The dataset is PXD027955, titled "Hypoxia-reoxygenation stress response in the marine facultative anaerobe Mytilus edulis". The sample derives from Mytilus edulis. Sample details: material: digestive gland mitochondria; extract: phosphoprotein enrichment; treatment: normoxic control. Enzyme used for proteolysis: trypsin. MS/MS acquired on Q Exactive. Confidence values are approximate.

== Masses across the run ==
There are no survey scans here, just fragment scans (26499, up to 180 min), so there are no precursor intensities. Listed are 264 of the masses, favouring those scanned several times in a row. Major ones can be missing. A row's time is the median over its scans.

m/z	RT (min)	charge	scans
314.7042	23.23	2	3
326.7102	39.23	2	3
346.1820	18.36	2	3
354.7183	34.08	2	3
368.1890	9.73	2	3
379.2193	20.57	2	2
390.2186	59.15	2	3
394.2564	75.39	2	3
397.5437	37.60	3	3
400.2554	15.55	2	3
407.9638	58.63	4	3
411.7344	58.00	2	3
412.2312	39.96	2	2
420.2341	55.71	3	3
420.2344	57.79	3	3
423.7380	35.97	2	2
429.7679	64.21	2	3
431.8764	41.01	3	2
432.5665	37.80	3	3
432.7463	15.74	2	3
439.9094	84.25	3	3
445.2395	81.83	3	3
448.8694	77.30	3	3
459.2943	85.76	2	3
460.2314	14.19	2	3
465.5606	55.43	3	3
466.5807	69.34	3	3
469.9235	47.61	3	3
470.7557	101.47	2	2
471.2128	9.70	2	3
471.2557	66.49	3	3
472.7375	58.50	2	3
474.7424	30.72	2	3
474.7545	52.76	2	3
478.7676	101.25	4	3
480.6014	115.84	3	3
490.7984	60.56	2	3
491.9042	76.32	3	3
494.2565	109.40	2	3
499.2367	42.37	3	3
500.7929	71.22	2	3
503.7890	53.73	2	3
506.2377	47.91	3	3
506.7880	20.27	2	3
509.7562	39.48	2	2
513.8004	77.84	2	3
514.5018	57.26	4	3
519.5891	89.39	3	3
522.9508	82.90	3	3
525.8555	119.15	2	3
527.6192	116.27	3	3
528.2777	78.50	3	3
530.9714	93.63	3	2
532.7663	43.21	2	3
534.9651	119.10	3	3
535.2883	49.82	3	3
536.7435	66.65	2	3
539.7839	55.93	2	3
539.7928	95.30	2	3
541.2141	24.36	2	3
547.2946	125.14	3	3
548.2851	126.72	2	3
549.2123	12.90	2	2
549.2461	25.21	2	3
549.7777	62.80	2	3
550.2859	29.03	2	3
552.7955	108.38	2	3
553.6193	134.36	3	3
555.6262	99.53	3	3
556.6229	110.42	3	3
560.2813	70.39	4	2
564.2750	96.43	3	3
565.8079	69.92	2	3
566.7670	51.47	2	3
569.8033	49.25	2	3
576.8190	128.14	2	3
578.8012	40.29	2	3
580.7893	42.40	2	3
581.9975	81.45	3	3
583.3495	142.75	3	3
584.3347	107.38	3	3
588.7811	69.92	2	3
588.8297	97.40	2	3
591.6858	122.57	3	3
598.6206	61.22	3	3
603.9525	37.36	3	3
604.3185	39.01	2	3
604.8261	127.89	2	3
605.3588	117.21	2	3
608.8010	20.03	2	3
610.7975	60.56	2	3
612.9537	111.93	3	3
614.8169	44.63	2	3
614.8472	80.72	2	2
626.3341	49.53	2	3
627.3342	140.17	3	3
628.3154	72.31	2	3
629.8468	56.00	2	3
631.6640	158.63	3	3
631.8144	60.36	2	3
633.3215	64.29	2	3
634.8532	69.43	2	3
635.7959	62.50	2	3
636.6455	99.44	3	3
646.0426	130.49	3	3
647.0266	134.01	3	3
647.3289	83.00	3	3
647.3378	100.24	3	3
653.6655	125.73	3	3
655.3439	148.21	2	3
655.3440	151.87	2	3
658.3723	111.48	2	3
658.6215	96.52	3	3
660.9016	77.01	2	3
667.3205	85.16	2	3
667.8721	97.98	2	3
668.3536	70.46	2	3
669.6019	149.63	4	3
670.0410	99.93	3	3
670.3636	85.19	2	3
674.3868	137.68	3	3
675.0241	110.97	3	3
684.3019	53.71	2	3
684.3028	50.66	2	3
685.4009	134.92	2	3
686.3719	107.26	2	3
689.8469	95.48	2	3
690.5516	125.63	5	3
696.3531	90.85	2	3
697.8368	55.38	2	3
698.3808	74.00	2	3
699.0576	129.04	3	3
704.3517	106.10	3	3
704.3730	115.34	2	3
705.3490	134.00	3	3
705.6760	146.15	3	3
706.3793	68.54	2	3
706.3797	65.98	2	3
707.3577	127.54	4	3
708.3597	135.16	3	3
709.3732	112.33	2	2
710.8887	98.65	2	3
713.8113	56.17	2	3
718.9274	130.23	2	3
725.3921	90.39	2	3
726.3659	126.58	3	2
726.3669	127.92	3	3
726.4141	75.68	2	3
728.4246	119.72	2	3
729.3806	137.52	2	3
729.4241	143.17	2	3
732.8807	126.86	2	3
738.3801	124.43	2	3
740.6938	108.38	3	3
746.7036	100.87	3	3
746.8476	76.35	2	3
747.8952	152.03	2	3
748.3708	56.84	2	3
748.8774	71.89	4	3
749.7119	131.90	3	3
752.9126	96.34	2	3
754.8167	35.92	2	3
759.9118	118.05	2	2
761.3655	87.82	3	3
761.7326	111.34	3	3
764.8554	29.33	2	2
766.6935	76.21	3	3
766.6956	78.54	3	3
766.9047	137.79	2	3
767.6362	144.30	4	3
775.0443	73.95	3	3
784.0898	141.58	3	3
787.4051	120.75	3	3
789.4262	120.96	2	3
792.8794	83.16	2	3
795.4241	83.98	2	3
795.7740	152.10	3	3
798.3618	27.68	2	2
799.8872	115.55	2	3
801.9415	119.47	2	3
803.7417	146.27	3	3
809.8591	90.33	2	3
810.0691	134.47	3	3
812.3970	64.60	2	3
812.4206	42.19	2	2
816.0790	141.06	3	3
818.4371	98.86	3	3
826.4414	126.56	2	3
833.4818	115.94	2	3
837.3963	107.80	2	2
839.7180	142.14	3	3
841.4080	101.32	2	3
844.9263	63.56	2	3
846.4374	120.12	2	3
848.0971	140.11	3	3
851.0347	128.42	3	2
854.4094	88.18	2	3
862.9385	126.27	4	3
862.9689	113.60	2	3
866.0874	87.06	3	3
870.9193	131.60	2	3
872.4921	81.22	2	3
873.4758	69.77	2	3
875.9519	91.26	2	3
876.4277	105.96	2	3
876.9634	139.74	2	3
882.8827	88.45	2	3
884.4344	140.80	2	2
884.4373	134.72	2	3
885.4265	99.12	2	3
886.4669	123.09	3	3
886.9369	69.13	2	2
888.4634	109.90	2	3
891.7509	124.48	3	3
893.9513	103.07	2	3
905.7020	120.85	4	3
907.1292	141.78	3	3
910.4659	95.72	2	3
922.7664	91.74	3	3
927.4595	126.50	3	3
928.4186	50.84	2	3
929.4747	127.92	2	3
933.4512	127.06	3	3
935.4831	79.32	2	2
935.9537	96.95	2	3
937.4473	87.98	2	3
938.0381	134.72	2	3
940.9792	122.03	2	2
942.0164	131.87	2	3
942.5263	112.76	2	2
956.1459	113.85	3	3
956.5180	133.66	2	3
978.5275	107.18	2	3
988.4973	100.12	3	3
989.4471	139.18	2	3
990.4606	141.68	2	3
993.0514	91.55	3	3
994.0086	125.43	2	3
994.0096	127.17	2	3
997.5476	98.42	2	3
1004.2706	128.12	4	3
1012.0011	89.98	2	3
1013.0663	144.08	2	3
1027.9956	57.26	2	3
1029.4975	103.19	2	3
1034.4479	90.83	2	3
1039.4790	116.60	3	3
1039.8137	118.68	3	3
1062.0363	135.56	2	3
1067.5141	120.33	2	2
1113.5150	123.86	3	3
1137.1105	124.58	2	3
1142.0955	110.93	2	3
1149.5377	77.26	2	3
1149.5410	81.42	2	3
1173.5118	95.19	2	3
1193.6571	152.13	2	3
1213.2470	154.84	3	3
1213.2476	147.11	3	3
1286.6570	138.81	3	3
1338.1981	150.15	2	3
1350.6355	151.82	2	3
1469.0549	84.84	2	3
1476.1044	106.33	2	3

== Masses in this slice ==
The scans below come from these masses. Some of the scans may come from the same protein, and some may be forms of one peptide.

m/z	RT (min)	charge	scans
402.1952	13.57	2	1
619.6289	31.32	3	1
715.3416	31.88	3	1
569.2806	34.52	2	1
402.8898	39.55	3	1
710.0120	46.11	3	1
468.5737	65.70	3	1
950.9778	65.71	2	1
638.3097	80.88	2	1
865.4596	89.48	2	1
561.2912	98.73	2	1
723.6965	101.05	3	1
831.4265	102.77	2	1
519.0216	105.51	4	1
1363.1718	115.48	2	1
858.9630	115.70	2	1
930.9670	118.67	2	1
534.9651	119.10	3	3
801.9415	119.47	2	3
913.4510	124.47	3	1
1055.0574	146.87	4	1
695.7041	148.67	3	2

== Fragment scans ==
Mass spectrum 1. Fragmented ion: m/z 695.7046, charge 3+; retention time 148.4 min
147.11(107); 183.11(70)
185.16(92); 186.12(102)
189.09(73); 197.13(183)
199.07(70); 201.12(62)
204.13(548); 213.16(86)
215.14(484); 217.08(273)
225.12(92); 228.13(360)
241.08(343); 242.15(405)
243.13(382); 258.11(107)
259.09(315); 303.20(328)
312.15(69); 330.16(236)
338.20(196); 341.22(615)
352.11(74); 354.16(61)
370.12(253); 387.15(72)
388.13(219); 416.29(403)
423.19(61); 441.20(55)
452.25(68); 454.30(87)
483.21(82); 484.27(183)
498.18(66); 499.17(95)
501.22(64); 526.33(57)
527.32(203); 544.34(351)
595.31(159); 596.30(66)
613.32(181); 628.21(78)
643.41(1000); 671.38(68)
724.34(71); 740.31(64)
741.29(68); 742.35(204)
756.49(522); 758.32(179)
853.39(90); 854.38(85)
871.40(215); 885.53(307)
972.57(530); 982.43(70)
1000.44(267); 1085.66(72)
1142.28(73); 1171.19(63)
Ions assigned: y1 = 147.11; y2 = 204.13; y3 = 303.20; y4 = 416.29; y5 = 544.34; y6 = 643.41; y7 = 756.49; y8 = 885.53; y9 = 972.57; y10 = 1085.66; b2 = 243.13; b4 = 484.27; b5 = 613.32; b7 = 871.40; b8 = 1000.44; y2-H2O = 186.12; y5-NH3 = 527.32; b2-H2O = 225.12; b3-H2O = 338.20; b5-H2O = 595.31; b5-NH3 = 596.30; b6-H2O = 724.34; b7-H2O = 853.39; b7-NH3 = 854.38; b8-H2O = 982.43; a2 = 215.14; internal LS-H2O = 183.11; internal IV-CO = 185.16; internal SE-CO = 189.09; internal SE-H2O = 199.07; internal LS = 201.12; internal IV = 213.16; internal SE = 217.08; internal VQ = 228.13; internal EE-H2O = 241.08; internal LQ = 242.15; internal QE = 258.11; internal EE = 259.09; internal ELS-H2O = 312.15; internal ELS = 330.16; internal IVQ = 341.22; internal EEE-H2O = 370.12; internal QEE = 387.15; internal EEE = 388.13; internal IVQL = 454.30
Candidate: EILQEEEELSEIVQLVGK, 99%
Source protein: H(+)-transporting two-sector ATPase (MEDL_28798, A0A8S3S9G9)

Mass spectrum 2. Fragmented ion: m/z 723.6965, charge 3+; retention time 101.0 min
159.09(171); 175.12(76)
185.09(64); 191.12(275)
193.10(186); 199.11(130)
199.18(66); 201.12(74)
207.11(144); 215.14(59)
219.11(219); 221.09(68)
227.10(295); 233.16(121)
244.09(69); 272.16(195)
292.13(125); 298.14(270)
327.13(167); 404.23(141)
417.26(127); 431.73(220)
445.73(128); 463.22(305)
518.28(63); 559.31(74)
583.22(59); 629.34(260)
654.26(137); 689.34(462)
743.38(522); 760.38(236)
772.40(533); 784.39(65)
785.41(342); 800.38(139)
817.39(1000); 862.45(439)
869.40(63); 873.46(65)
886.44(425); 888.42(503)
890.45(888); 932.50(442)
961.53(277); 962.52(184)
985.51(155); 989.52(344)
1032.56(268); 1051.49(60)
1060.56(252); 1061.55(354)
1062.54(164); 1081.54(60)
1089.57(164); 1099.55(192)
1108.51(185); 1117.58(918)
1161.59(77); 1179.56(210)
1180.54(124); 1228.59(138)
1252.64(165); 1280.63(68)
Ions assigned: y3 = 404.23; y4 = 518.28; y6 = 689.34; y7 = 760.38; y8 = 817.39; y9 = 888.42; y10 = 1051.49; y11 = 1108.51; y12 = 1179.56; b3 = 417.26; b5 = 629.34; b6 = 743.38; b7 = 890.45; b7²⁺ = 445.73; b8 = 989.52; b9 = 1060.56; b10 = 1117.58; b11 = 1280.63; y2-NH3 = 201.12; y8-NH3 = 800.38; b10-H2O = 1099.55; a2 = 233.16; a7 = 862.45; a9 = 1032.56; a11 = 1252.64; internal GY-CO = 193.10; internal GY = 221.09; internal AGY = 292.13; internal PDN = 327.13; W immonium = 159.09; b9 M+1 = 1061.55
Candidate: LFRPDNFVAGYAGAGNNWAK as its M+1 isotope, 99%
Source protein: a variant or close relative of Tubulin beta chain (MEDL_13752, A0A8S3QW63)

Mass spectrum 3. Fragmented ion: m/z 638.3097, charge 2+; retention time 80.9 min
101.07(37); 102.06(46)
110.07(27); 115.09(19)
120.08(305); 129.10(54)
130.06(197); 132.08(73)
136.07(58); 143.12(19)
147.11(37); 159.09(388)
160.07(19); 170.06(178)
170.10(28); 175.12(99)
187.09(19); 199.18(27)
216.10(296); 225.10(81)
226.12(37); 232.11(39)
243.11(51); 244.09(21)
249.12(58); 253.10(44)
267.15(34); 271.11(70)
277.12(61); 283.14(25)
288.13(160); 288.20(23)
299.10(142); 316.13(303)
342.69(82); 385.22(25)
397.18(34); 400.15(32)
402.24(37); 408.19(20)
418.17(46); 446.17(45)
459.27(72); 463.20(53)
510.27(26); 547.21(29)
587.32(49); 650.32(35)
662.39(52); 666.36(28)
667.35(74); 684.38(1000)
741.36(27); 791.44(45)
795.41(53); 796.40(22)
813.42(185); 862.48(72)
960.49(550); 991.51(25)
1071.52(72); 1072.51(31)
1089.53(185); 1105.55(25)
Ions assigned: y1 = 175.12; y2 = 288.20; y3 = 402.24; y4 = 459.27; y5 = 587.32; y6 = 684.38; y6²⁺ = 342.69; y7 = 813.42; y8 = 960.49; y9 = 1089.53; b2 = 316.13; b3 = 463.20; y3-NH3 = 385.22; y6-NH3 = 667.35; y7-H2O = 795.41; y9-H2O = 1071.52; a2 = 288.13; internal PQ = 226.12; internal EF-CO = 249.12; internal EF = 277.12; internal PQG = 283.14; internal PQGN = 397.18; internal PQGNI = 510.27; Q immonium = 101.07; E immonium = 102.06; F immonium = 120.08; W immonium = 159.09
Candidate: WEFEPQGNIR, 99%
Source protein: H(+)-transporting two-sector ATPase (MEDL_28798, A0A8S3S9G9)

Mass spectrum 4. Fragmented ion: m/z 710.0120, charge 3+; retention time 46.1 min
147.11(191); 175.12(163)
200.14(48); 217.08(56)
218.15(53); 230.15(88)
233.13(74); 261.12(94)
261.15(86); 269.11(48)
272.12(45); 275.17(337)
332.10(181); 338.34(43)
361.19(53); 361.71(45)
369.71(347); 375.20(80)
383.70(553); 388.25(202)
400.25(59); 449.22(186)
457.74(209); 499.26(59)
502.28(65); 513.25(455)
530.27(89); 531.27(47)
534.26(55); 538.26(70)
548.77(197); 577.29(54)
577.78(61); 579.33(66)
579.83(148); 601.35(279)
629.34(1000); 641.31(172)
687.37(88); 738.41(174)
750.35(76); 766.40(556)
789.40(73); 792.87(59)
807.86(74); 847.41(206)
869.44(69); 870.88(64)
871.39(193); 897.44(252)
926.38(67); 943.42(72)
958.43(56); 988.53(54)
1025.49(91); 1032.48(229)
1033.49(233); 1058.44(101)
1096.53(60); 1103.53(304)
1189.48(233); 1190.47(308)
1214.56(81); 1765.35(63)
Ions assigned: y1 = 147.11; y2 = 218.15; y3 = 275.17; y4 = 388.25; y7 = 687.37; y8 = 847.41; y10 = 1032.48; y11 = 1103.53; y14²⁺ = 750.35; b4 = 530.27; b5 = 629.34; b6 = 766.40; b6²⁺ = 383.70; b7 = 897.44; b7²⁺ = 449.22; b8 = 1025.49; b8²⁺ = 513.25; b9 = 1096.53; b9²⁺ = 548.77; b10²⁺ = 577.29; b11²⁺ = 641.31; b15²⁺ = 870.88; y2-H2O = 200.14; y9-NH3 = 958.43; y12-NH3 = 1214.56; a4 = 502.28; a5 = 601.35; a6 = 738.41; internal HM = 269.11; internal C[Carbamidomethyl]GN = 332.10; y10 M+1 = 1033.49
Candidate: MREIVHMQAGQC[Carbamidomethyl]GNQIGAK, 99%
Source protein: Tubulin beta chain (MEDL_13752, A0A8S3QW63)

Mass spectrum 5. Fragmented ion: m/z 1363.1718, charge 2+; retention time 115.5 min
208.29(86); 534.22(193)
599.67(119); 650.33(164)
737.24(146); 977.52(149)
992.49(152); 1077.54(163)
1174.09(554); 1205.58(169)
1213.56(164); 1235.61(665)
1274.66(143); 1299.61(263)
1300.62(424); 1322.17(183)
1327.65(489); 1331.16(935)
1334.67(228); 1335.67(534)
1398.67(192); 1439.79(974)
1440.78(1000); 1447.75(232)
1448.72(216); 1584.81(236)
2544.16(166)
Ions assigned: y5 = 650.33; y12 = 1299.61; y13 = 1398.67; y22²⁺ = 1205.58; b12 = 1327.65; b15 = 1584.81; y10-CH4SO = 1077.54; y12-CH4SO = 1235.61
Candidate: LTTPTYGDLN[Deamidated]HLVSATM[Oxidation]SGVTTC[Carbamidomethyl]LR, 55%
Source protein: Tubulin beta chain (MEDL_13752, A0A8S3QW63), if the peptide is right

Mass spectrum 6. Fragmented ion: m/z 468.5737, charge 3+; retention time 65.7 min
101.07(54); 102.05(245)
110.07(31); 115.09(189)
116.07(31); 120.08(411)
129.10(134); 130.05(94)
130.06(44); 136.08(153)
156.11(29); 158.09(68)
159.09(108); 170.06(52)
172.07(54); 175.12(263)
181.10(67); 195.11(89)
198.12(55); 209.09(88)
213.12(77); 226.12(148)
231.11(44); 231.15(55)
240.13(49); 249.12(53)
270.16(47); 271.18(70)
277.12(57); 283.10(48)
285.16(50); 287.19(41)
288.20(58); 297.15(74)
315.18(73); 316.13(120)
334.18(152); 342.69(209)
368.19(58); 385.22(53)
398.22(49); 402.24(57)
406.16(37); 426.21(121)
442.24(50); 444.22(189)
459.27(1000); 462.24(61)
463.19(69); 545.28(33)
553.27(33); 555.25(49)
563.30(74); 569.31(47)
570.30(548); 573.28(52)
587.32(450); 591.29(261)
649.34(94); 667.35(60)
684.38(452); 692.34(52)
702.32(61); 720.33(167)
Against scan 3, the neutral mass is about 128.09 Da heavier. Recurring here: that scan's y1, y2, y3, y4, y5, y6 and y6²⁺. Shifted by that mass: scan 3's b2 to 444.22 (b3 here), b3 to 591.29 (b4 here).
Ions assigned: y1 = 175.12; y2 = 288.20; y3 = 402.24; y4 = 459.27; y5 = 587.32; y6 = 684.38; y6²⁺ = 342.69; b2 = 315.18; b2²⁺ = 158.09; b3 = 444.22; b4 = 591.29; b5 = 720.33; y2-NH3 = 271.18; y3-NH3 = 385.22; y4-NH3 = 442.24; y5-NH3 = 570.30; y6-NH3 = 667.35; y6-NH3²⁺ = 334.18; b3-H2O = 426.21; b4-H2O = 573.28; b5-H2O = 702.32; a2 = 287.19; a4 = 563.30; a5 = 692.34; internal GN = 172.07; internal PQ-CO = 198.12; internal PQ = 226.12; internal EF-CO = 249.12; internal EF = 277.12; internal WE = 316.13; internal EFE = 406.16; internal WEF = 463.19; Q immonium = 101.07; E immonium = 102.05; F immonium = 120.08; W immonium = 159.09
Candidate: KWEFEPQGNIR, 99%
Source protein: H(+)-transporting two-sector ATPase (MEDL_28798, A0A8S3S9G9)

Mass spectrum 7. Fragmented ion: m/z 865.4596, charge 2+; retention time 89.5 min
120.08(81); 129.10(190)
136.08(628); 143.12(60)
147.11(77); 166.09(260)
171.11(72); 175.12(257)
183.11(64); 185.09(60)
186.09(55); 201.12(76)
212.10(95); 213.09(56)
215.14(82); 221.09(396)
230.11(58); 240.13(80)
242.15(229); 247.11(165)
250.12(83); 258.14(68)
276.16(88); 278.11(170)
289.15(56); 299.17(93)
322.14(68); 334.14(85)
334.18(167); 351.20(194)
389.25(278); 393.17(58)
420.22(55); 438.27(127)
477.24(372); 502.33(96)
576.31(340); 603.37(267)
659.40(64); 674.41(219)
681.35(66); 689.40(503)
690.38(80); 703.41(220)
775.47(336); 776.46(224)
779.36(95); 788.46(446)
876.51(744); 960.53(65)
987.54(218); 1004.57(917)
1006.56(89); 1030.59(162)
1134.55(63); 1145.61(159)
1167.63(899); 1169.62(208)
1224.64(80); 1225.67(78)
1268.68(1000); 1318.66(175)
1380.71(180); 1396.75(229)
Ions assigned: y1 = 175.12; y2 = 276.16; y3 = 389.25; y4 = 502.33; y5 = 603.37; y6 = 674.41; y7 = 775.47; y8 = 876.51; y9 = 1004.57; y10 = 1167.63; y11 = 1268.68; y12 = 1396.75; b2 = 221.09; b3 = 334.18; y9-NH3 = 987.54; internal GL-CO = 143.12; internal GL = 171.11; internal QT-H2O = 212.10; internal TI = 215.14; internal QT = 230.11; internal LQ = 242.15; internal GLQ = 299.17; internal QTY = 393.17; Y immonium = 136.08
Candidate: YGLQTYQTTATILTR, 99%
Source protein: KY-like immunoglobulin-like domain-containing protein (MEDL_2362, A0A8S3PSQ7)

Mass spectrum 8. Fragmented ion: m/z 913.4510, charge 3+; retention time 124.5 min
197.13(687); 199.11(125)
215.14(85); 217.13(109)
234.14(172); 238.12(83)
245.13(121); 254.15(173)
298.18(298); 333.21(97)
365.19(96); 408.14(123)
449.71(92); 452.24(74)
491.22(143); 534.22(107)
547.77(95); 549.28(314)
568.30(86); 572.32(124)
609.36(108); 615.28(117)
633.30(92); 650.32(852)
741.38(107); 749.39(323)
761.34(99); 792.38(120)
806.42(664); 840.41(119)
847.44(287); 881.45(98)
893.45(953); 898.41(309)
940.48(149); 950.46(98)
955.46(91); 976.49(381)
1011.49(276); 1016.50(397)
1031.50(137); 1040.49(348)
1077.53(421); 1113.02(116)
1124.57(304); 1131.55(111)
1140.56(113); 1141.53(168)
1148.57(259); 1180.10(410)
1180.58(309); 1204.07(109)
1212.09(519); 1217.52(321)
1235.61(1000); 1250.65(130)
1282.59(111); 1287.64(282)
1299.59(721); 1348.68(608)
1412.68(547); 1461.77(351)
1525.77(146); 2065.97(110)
Ions assigned: y4 = 549.28; y5 = 650.32; y6 = 749.39; y7 = 806.42; y8 = 893.45; y9 = 1040.49; y10 = 1141.53; y12 = 1299.59; y13 = 1412.68; y14 = 1525.77; y19²⁺ = 1031.50; y20²⁺ = 1113.02; y22²⁺ = 1212.09; b2 = 215.14; y5-NH3 = 633.30; y9-CH4SO = 976.49; y10-CH4SO = 1077.53; y11-CH4SO = 1148.57; y12-NH3 = 1282.59; y13-CH4SO = 1348.68; y14-CH4SO = 1461.77; b2-H2O = 197.13; b3-H2O = 298.18; internal TP = 199.11; internal LNH = 365.19; internal PTYGD = 534.22
Candidate: LTTPTYGDLNHLISATM[Oxidation]SGVTTC[Carbamidomethyl]LR, 99%
Source protein: a variant or close relative of Tubulin beta chain (MEDL_13752, A0A8S3QW63)

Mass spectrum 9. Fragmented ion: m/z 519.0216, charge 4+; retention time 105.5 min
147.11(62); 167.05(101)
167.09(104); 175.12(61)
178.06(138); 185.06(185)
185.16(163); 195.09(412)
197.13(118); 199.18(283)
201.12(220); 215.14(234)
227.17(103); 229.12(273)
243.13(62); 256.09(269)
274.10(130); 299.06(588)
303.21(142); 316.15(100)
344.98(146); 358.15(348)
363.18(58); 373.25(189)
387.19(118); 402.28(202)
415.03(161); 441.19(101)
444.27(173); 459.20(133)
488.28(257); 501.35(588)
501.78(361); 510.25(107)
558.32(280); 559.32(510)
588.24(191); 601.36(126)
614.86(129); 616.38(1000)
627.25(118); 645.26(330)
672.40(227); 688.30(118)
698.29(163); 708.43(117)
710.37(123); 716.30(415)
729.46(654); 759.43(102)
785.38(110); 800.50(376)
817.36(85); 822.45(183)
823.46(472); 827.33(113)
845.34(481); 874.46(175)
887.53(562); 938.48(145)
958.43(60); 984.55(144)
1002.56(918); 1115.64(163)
Ions assigned: y1 = 147.11; y2 = 303.21; y3 = 402.28; y4 = 501.35; y5 = 616.38; y6 = 729.46; y7 = 800.50; y8 = 887.53; y8²⁺ = 444.27; y9 = 1002.56; y9²⁺ = 501.78; y10 = 1115.64; y10²⁺ = 558.32; y11²⁺ = 614.86; b2 = 195.09; b3 = 358.15; b4 = 459.20; b5 = 588.24; b6 = 645.26; b7 = 716.30; b8 = 845.34; b9 = 958.43; y9-H2O = 984.55; b4-H2O = 441.19; b6-H2O = 627.25; b7-H2O = 698.29; b8-H2O = 827.33; a2 = 167.09; internal LI-CO = 199.18; internal ID-CO = 201.12; internal EL-CO = 215.14; internal LI = 227.17; internal ID = 229.12; internal EL = 243.13; internal DSA-H2O = 256.09; internal DSA = 274.10; internal IDS = 316.15; internal IDSA = 387.19
Candidate: GHYTEGAELIDSALDVVRK, 99%
Source protein: a variant or close relative of Tubulin beta chain (MEDL_13752, A0A8S3QW63)

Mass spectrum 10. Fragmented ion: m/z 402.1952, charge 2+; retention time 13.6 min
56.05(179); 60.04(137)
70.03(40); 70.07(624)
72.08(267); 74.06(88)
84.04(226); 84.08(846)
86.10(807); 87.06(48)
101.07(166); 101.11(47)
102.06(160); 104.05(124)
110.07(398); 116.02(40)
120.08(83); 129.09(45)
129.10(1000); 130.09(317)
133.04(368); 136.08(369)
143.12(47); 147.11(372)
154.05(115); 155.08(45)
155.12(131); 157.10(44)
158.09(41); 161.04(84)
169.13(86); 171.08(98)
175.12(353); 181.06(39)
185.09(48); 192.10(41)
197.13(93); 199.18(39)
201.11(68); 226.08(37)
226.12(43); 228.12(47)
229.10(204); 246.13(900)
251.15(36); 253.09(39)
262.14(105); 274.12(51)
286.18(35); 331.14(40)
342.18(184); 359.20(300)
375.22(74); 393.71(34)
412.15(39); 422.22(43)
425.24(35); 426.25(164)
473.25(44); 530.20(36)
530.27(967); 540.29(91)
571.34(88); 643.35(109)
Ions assigned: y1 = 175.12; y3 = 359.20; y4 = 473.25; y5 = 530.27; y6 = 643.35; b2 = 274.12; b3 = 331.14; y1-NH3 = 158.09; y3-NH3 = 342.18; a1 = 133.04; a2 = 246.13; internal PS-CO = 157.10; internal PS = 185.09; S immonium = 60.04; P immonium = 70.07; L/I immonium = 86.10; N immonium = 87.06
Candidate: C[Carbamidomethyl]LGNPSR, 99%
Source protein: H(+)-transporting two-sector ATPase (MEDL_28798, A0A8S3S9G9)

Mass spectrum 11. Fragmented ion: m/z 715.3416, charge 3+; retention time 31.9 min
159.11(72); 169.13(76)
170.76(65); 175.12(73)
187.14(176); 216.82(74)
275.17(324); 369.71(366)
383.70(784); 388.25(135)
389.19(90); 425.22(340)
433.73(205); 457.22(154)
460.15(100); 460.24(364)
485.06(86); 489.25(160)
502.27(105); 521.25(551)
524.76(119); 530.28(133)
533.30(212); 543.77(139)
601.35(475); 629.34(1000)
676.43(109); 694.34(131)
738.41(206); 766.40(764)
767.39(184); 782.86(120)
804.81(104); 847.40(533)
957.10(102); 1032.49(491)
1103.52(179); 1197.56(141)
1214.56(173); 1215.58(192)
Compared with scan 4, the neutral mass is about 15.99 Da heavier. The peaks in common include scan 4's b5, b6, b6²⁺, y3, y4, y8, y10 and y11. Moved by the same mass, divided by the ion's charge: that scan's b7²⁺ to 457.22, b8²⁺ to 521.25.
Ions assigned: y3 = 275.17; y4 = 388.25; y8 = 847.40; y10 = 1032.49; y11 = 1103.52; b4 = 530.28; b5 = 629.34; b6 = 766.40; b6²⁺ = 383.70; b7²⁺ = 457.22; b8²⁺ = 521.25; y12-NH3 = 1214.56; a3 = 389.19; a5 = 601.35; a6 = 738.41; y12-NH3 M+1 = 1215.58
Candidate: MREIVHM[Oxidation]QAGQC[Carbamidomethyl]GNQIGAK, 99%
Source protein: Tubulin beta chain (MEDL_13752, A0A8S3QW63)

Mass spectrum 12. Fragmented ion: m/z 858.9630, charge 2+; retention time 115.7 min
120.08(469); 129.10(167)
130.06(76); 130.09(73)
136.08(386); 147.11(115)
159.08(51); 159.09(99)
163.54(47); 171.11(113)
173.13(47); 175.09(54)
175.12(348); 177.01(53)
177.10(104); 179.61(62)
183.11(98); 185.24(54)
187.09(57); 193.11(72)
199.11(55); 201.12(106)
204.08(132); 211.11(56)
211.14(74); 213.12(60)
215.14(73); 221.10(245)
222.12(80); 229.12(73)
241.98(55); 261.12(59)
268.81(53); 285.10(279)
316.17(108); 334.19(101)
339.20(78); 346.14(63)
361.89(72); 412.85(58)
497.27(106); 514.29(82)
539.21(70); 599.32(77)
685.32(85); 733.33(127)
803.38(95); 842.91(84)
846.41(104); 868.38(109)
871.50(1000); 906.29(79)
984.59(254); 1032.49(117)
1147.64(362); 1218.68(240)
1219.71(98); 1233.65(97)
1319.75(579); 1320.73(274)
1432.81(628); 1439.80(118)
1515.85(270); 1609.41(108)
Ions assigned: y1 = 175.12; y4 = 514.29; y7 = 871.50; y8 = 984.59; y9 = 1147.64; y10 = 1218.68; y12 = 1432.81; b2 = 285.10; b6 = 733.33; b7 = 846.41; y4-NH3 = 497.27; y13-CH4SO = 1515.85; b2-CH4SO = 221.10; b3-CH4SO = 334.19; internal IP = 211.14; internal IT = 215.14; internal M[Oxidation]I = 261.12; F immonium = 120.08; Y immonium = 136.08
Candidate: HM[Oxidation]ITAYIPFLPLER, 99%
Source protein: Torsin (MEDL_64158, A0A8S3V417)

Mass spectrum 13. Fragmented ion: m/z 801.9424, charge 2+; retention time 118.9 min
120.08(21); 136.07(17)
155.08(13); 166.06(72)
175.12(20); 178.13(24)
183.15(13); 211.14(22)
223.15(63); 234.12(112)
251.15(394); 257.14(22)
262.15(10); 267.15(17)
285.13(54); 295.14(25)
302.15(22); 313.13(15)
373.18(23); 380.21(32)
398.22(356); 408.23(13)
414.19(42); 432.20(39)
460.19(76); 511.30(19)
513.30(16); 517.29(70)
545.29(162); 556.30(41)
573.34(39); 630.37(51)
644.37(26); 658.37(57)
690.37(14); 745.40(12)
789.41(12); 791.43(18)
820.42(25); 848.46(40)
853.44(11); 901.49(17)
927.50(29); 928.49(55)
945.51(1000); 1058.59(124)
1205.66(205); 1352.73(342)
Ions assigned: y1 = 175.12; y2 = 262.15; y6 = 644.37; y7 = 791.43; y8 = 848.46; y9 = 945.51; y10 = 1058.59; y11 = 1205.66; y12 = 1352.73; y13²⁺ = 745.40; b2 = 251.15; b3 = 398.22; b4 = 545.29; b5 = 658.37; y5-NH3 = 556.30; y9-H2O = 927.50; y9-NH3 = 928.49; b3-H2O = 380.21; a2 = 223.15; a4 = 517.29; a5 = 630.37; internal PG = 155.08; internal IP-CO = 183.15; internal IP = 211.14; internal HF-CO = 257.14; internal FF-CO = 267.15; internal HF = 285.13; internal FF = 295.14; internal PGF = 302.15; internal PGFA = 373.18; internal FFI = 408.23; internal HFF = 432.20; F immonium = 120.08
Candidate: LHFFIPGFAPLTSR, 99%
Source protein: Tubulin beta chain (MEDL_13752, A0A8S3QW63)

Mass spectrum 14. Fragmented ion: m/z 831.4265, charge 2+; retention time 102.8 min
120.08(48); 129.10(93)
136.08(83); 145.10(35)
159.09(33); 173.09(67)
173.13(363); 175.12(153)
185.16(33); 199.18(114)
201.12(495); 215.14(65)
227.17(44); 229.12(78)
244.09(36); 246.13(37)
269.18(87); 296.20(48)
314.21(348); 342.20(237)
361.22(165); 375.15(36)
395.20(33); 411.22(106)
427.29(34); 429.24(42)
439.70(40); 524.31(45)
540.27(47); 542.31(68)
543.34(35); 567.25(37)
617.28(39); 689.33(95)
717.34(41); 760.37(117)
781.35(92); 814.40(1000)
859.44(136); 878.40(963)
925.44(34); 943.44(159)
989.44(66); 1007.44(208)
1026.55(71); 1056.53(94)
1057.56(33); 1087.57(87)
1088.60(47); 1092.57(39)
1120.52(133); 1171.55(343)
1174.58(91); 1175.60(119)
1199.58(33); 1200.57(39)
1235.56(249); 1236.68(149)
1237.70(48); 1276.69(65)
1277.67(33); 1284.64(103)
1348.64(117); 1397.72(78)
Ions assigned: y1 = 175.12; y3 = 361.22; y7 = 781.35; y8 = 878.40; y8²⁺ = 439.70; y9 = 1007.44; y10 = 1120.52; y11 = 1235.56; y12 = 1348.64; b2 = 201.12; b3 = 314.21; b4 = 427.29; b5 = 542.31; y8-CH4SO = 814.40; y9-H2O = 989.44; y10-CH4SO = 1056.53; y11-CH4SO = 1171.55; y12-CH4SO = 1284.64; y13-CH4SO = 1397.72; b3-H2O = 296.20; b5-H2O = 524.31; a2 = 173.13; internal IL-CO = 199.18; internal IL = 227.17; internal ID = 229.12; internal LID = 342.20
Candidate: SILIDLEPGTM[Oxidation]DSVR, 99%
Source protein: a variant or close relative of Tubulin beta chain (MEDL_13752, A0A8S3QW63)

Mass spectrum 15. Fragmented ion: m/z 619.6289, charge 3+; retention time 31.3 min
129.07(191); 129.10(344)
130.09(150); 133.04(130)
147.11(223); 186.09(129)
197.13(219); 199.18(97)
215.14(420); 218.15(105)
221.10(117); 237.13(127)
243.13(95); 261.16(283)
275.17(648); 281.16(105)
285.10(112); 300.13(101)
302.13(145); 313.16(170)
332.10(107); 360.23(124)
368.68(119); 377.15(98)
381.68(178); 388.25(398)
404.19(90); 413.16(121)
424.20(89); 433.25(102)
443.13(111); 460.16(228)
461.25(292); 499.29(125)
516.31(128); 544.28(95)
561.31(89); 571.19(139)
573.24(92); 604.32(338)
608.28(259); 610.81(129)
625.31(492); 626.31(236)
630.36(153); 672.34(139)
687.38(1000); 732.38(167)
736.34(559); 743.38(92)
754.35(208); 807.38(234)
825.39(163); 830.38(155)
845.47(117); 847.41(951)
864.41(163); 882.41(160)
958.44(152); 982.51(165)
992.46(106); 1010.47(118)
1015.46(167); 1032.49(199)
Compared with scan 11, this peptide measures about 287.14 Da lighter. Recurring here: scan 11's y3, y4, y8 and y10.
Ions assigned: y1 = 147.11; y2 = 218.15; y3 = 275.17; y4 = 388.25; y5 = 516.31; y6 = 630.36; y7 = 687.38; y8 = 847.41; y8²⁺ = 424.20; y10 = 1032.49; b2 = 243.13; b6 = 754.35; b7 = 825.39; b8 = 882.41; b9 = 1010.47; y1-H2O = 129.10; y1-NH3 = 130.09; y5-NH3 = 499.29; y8-NH3 = 830.38; y9-NH3 = 958.44; y10-NH3 = 1015.46; b4-H2O = 461.25; b5-H2O = 608.28; b6-H2O = 736.34; b6-H2O²⁺ = 368.68; b7-H2O = 807.38; b7-H2O²⁺ = 404.19; b9-H2O = 992.46; a2 = 215.14; internal AG = 129.07; internal GQ = 186.09; internal VH = 237.13; internal HM[Oxidation] = 285.10; internal GNQ = 300.13; internal C[Carbamidomethyl]GN = 332.10; internal HM[Oxidation]Q = 413.16; internal QC[Carbamidomethyl]GN = 460.16; C(cam) immonium = 133.04
Candidate: EIVHM[Oxidation]QAGQC[Carbamidomethyl]GNQIGAK, 99%
Source protein: Tubulin beta chain (MEDL_13752, A0A8S3QW63)

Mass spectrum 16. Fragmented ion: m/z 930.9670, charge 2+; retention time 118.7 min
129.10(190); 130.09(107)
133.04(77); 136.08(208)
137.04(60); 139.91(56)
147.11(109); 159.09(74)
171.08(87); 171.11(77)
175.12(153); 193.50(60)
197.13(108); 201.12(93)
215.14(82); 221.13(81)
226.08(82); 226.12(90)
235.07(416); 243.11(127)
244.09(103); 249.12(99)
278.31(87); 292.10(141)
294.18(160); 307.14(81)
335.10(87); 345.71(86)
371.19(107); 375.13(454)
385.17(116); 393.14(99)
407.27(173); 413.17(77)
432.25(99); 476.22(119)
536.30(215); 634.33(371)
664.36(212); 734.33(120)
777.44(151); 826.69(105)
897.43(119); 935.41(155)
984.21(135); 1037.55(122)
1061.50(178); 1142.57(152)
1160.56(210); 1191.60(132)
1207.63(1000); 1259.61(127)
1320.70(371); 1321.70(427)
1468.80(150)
Ions assigned: y1 = 147.11; y2 = 294.18; y3 = 407.27; y4 = 536.30; y5 = 664.36; y6 = 777.44; y11 = 1207.63; y12 = 1320.70; b2 = 235.07; b3 = 292.10; b4 = 393.14; y1-H2O = 129.10; y1-NH3 = 130.09; b2-CH4SO = 171.08; b4-H2O = 375.13; internal IG = 171.11; internal TF-CO = 221.13; internal TF = 249.12; internal IQE = 371.19; y12 M+1 = 1321.70
Candidate: M[Oxidation]SGTFIGNSTAIQELFK as its M+1 isotope, 99%
Source protein: a variant or close relative of Tubulin beta chain (MEDL_13752, A0A8S3QW63)

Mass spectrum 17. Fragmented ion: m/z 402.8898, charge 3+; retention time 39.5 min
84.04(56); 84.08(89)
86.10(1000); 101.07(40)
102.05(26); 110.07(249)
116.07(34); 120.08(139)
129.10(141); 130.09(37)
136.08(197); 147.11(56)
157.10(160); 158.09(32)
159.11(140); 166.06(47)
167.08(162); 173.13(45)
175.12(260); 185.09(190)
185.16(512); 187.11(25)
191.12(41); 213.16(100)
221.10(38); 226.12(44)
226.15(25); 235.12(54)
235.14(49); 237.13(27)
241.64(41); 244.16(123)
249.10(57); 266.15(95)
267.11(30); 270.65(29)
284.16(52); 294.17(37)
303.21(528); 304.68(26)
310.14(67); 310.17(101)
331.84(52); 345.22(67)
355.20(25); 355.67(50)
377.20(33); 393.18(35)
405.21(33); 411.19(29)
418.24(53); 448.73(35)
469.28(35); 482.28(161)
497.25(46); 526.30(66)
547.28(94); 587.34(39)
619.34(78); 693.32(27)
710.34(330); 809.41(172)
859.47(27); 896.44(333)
Ions assigned: y1 = 175.12; y2 = 303.21; y3 = 418.24; y4 = 547.28; y5 = 710.34; y5²⁺ = 355.67; y6 = 809.41; y6²⁺ = 405.21; y7 = 896.44; y7²⁺ = 448.73; y8²⁺ = 497.25; y8³⁺ = 331.84; b2 = 213.16; y1-NH3 = 158.09; y5-NH3 = 693.32; a2 = 185.16; internal PS-CO = 157.10; internal SV-CO = 159.11; internal PS-H2O = 167.08; internal PS = 185.09; internal SV = 187.11; internal VPS-H2O = 266.15; internal VPS = 284.16; E-H2O immonium = 84.04; K-NH3 immonium = 84.08; L/I immonium = 86.10; E immonium = 102.05; Y immonium = 136.08
Candidate: IVPSVYEDKR as its M+1 isotope, 90% or LPHGYLGPQPK, 5%
Another sequence also explains some of the peaks.
Source protein: ERGIC1 (MEDL_16667, A0A8S3QZH7)

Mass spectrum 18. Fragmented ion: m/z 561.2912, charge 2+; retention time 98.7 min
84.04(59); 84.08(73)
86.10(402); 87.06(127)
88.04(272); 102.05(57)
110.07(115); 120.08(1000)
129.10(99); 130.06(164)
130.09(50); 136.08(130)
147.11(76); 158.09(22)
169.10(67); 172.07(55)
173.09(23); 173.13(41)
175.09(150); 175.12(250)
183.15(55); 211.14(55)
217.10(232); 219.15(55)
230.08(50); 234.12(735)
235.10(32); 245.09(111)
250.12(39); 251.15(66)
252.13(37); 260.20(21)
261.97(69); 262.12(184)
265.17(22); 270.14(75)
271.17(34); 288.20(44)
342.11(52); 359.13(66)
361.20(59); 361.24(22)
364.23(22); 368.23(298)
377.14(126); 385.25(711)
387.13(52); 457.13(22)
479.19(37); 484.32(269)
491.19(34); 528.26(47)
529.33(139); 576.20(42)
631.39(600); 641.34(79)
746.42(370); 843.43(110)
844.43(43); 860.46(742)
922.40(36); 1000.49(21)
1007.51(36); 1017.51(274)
Ions assigned: y1 = 175.12; y2 = 288.20; y3 = 385.25; y4 = 484.32; y5 = 631.39; y6 = 746.42; y7 = 860.46; b2 = 262.12; b4 = 491.19; y1-NH3 = 158.09; y2-NH3 = 271.17; y3-NH3 = 368.23; y7-NH3 = 843.43; b2-NH3 = 245.09; b3-NH3 = 359.13; a1 = 87.06; a2 = 234.12; internal PL-CO = 183.15; internal PL = 211.14; internal ND = 230.08; internal FND = 377.14; L/I immonium = 86.10; D immonium = 88.04; F immonium = 120.08
Candidate: NFNDFVPLR, 99%
Source protein: H(+)-transporting two-sector ATPase (MEDL_28798, A0A8S3S9G9)

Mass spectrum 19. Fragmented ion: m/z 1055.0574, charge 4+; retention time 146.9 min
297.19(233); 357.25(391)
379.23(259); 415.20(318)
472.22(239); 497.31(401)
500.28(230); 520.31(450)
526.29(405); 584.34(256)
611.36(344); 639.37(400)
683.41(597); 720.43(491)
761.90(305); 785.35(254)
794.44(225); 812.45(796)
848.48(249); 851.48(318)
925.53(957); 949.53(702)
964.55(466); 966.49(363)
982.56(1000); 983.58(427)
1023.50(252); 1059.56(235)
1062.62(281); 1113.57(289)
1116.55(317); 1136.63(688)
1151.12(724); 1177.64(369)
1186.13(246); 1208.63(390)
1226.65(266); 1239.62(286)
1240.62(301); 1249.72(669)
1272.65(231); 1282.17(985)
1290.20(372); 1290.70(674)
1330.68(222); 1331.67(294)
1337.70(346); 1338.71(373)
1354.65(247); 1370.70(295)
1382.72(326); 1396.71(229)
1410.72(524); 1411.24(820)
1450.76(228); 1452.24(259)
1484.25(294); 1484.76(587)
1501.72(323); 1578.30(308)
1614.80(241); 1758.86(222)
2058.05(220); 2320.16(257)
Ions assigned: y3 = 357.25; y4 = 520.31; y6 = 720.43; y7 = 848.48; y8 = 949.53; y9 = 1062.62; y10 = 1177.64; y11 = 1337.70; y12 = 1450.76; y20²⁺ = 1151.12; y21²⁺ = 1208.63; y22²⁺ = 1282.17; y23²⁺ = 1338.71; y25²⁺ = 1410.72; y26²⁺ = 1484.25; y34³⁺ = 1240.62; y38²⁺ = 2058.05; b5 = 497.31; b6 = 584.34; b7 = 683.41; b8 = 812.45; b9 = 925.53; b10 = 982.56; b12 = 1136.63; b13 = 1249.72; b25²⁺ = 1290.70; y32-NH3²⁺ = 1758.86; b8-H2O = 794.44; b10-H2O = 964.55; b16-H2O²⁺ = 761.90; internal PGIM[Oxidation] = 415.20; internal PGIM[Oxidation]G = 472.22; internal PLSVEL = 639.37; y26²⁺ M+1 = 1484.76
Candidate: TGKPLSVELGPGIM[Oxidation]GSIFDGIQRPLADIC[Carbamidomethyl]DITQSIYIPK as its M+1 isotope, 99%
Source protein: H(+)-transporting two-sector ATPase (MEDL_28798, A0A8S3S9G9)

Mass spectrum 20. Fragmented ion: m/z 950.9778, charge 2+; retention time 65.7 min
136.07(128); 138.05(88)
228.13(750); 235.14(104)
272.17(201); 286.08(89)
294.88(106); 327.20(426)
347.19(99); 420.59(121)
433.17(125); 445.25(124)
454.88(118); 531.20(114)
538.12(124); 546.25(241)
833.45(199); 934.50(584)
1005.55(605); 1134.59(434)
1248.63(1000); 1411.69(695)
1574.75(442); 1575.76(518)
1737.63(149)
Ions assigned: y2 = 272.17; y7 = 833.45; y8 = 934.50; y9 = 1005.55; y10 = 1134.59; y11 = 1248.63; y12 = 1411.69; y13 = 1574.75; b2 = 228.13; b3 = 327.20; Y immonium = 136.07; y13 M+1 = 1575.76
Candidate: INVYYNEATGGK[Carbamidomethyl]YVPR, 70%
Source protein: Tubulin beta chain (MEDL_13752, A0A8S3QW63), if the peptide is right

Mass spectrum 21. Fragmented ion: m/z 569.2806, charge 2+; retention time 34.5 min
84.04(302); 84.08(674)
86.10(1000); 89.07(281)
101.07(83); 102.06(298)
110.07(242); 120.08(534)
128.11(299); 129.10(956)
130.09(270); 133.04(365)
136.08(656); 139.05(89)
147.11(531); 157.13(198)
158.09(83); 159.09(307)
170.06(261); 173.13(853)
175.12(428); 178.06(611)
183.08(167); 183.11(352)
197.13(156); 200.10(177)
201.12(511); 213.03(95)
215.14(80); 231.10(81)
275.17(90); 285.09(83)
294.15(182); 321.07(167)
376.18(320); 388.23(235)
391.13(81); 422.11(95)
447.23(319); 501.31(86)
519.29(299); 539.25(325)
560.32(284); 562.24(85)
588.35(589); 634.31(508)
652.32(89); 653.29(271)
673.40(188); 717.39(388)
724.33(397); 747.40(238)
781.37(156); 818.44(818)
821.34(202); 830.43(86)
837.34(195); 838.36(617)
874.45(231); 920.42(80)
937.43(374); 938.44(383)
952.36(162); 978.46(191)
Ions assigned: y1 = 147.11; y4 = 376.18; y5 = 539.25; y6 = 653.29; y7 = 724.33; y8 = 838.36; y9 = 937.43; b2 = 201.12; y1-H2O = 129.10; y1-NH3 = 130.09; y8-NH3 = 821.34; b2-H2O = 183.11; a2 = 173.13; K-NH3 immonium = 84.08; Y immonium = 136.08; y9 M+1 = 938.44
Candidate: VTVNANYGGDK, 99%
Source protein: KY-like immunoglobulin-like domain-containing protein (MEDL_2362, A0A8S3PSQ7)
Likely co-fragmented peptide: C[Carbamidomethyl]C[Carbamidomethyl]TESLVNR, charge 2, m/z 569.75; its peaks: y1 = 175.12; b2 = 321.07; y3 = 388.23; b3 = 422.11; y4 = 501.31; y5 = 588.35; y6 = 717.39; y7 = 818.44; y8 = 978.46

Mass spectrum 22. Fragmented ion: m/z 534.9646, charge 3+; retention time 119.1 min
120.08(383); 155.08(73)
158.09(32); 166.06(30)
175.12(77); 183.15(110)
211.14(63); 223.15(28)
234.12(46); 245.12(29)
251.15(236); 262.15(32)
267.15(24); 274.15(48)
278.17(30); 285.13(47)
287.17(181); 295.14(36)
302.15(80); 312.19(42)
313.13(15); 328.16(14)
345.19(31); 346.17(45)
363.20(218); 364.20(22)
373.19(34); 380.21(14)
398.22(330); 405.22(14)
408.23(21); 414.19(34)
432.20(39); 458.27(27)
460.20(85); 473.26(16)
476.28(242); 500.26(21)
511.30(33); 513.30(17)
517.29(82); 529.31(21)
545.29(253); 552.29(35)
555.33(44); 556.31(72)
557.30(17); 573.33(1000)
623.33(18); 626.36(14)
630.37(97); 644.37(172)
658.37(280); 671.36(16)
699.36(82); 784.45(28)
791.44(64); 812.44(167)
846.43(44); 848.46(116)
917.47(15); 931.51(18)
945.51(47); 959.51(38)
The same neutral mass as scan 13, at another charge and at about the same time. The peaks in common include scan 13's b4, b5, y1, y2, y6, y7, y8 and y9.
Ions assigned: y1 = 175.12; y2 = 262.15; y3 = 363.20; y4 = 476.28; y5 = 573.33; y5²⁺ = 287.17; y6 = 644.37; y7 = 791.44; y8 = 848.46; y9 = 945.51; y9²⁺ = 473.26; b2 = 251.15; b3 = 398.22; b4 = 545.29; b5 = 658.37; b7 = 812.44; b8 = 959.51; b12²⁺ = 671.36; y1-NH3 = 158.09; y2-NH3 = 245.12; y3-H2O = 345.19; y3-NH3 = 346.17; y4-H2O = 458.27; y5-H2O = 555.33; y5-NH3 = 556.31; y5-H2O²⁺ = 278.17; y6-H2O = 626.36; b3-H2O = 380.21; a2 = 223.15; a4 = 517.29; a5 = 630.37; a7 = 784.45; a8 = 931.51; internal PG = 155.08; internal IP-CO = 183.15; internal IP = 211.14; internal FF-CO = 267.15; internal HF = 285.13; internal FF = 295.14; internal PGF = 302.15; internal PLT = 312.19; internal PGFA = 373.19; internal FFI = 408.23; internal HFF = 432.20; F immonium = 120.08
Candidate: LHFFIPGFAPLTSR, 99%
Source protein: Tubulin beta chain (MEDL_13752, A0A8S3QW63)

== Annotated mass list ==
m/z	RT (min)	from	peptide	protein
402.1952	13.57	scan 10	C[Carbamidomethyl]LGNPSR	H(+)-transporting two-sector ATPase (A0A8S3S9G9)
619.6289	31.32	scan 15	EIVHM[Oxidation]QAGQC[Carbamidomethyl]GNQIGAK	Tubulin beta chain (A0A8S3QW63)
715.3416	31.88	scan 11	MREIVHM[Oxidation]QAGQC[Carbamidomethyl]GNQIGAK	Tubulin beta chain (A0A8S3QW63)
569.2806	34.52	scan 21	VTVNANYGGDK	KY-like immunoglobulin-like domain-containing protein (A0A8S3PSQ7)
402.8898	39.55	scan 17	IVPSVYEDKR as its M+1 isotope	ERGIC1 (A0A8S3QZH7)
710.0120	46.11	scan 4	MREIVHMQAGQC[Carbamidomethyl]GNQIGAK	Tubulin beta chain (A0A8S3QW63)
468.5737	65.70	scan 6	KWEFEPQGNIR	H(+)-transporting two-sector ATPase (A0A8S3S9G9)
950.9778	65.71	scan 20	INVYYNEATGGK[Carbamidomethyl]YVPR (uncertain)	Tubulin beta chain (A0A8S3QW63), if the peptide is right
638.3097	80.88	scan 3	WEFEPQGNIR	H(+)-transporting two-sector ATPase (A0A8S3S9G9)
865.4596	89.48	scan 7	YGLQTYQTTATILTR	KY-like immunoglobulin-like domain-containing protein (A0A8S3PSQ7)
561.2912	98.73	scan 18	NFNDFVPLR	H(+)-transporting two-sector ATPase (A0A8S3S9G9)
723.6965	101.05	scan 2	LFRPDNFVAGYAGAGNNWAK as its M+1 isotope	a variant or close relative of Tubulin beta chain (A0A8S3QW63)
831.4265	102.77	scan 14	SILIDLEPGTM[Oxidation]DSVR	a variant or close relative of Tubulin beta chain (A0A8S3QW63)
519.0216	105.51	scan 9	GHYTEGAELIDSALDVVRK	a variant or close relative of Tubulin beta chain (A0A8S3QW63)
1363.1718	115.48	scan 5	LTTPTYGDLN[Deamidated]HLVSATM[Oxidation]SGVTTC[Carbamidomethyl]LR (uncertain)	Tubulin beta chain (A0A8S3QW63), if the peptide is right
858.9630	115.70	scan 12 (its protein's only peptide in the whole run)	HM[Oxidation]ITAYIPFLPLER	Torsin (A0A8S3V417) (rests on one peptide)
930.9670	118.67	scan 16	M[Oxidation]SGTFIGNSTAIQELFK as its M+1 isotope	a variant or close relative of Tubulin beta chain (A0A8S3QW63)
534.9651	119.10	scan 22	LHFFIPGFAPLTSR	Tubulin beta chain (A0A8S3QW63)
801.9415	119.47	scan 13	LHFFIPGFAPLTSR	Tubulin beta chain (A0A8S3QW63)
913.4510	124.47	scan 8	LTTPTYGDLNHLISATM[Oxidation]SGVTTC[Carbamidomethyl]LR	a variant or close relative of Tubulin beta chain (A0A8S3QW63)
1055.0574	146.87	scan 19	TGKPLSVELGPGIM[Oxidation]GSIFDGIQRPLADIC[Carbamidomethyl]DITQSIYIPK as its M+1 isotope	H(+)-transporting two-sector ATPase (A0A8S3S9G9)
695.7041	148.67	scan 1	EILQEEEELSEIVQLVGK	H(+)-transporting two-sector ATPase (A0A8S3S9G9)

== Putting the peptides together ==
- Scans 1, 3, 6, 10, 18 and 19: 6 peptides of H(+)-transporting two-sector ATPase (MEDL_28798, A0A8S3S9G9). These scans cover residues 88-126, 138-148, 332-338, 406-414 and 419-436 of its 466 residues.
- Scans 2, 4, 8, 9, 11, 13, 14, 15, 16 and 22: 8 peptides of Tubulin beta chain (MEDL_13752, A0A8S3QW63) or of its close relatives. Scans 5 and 20 may belong here too.
- Scans 7 and 21: 2 peptides of KY-like immunoglobulin-like domain-containing protein (MEDL_2362, A0A8S3PSQ7). These scans cover residues 86-100 and 387-397 of its 408 residues.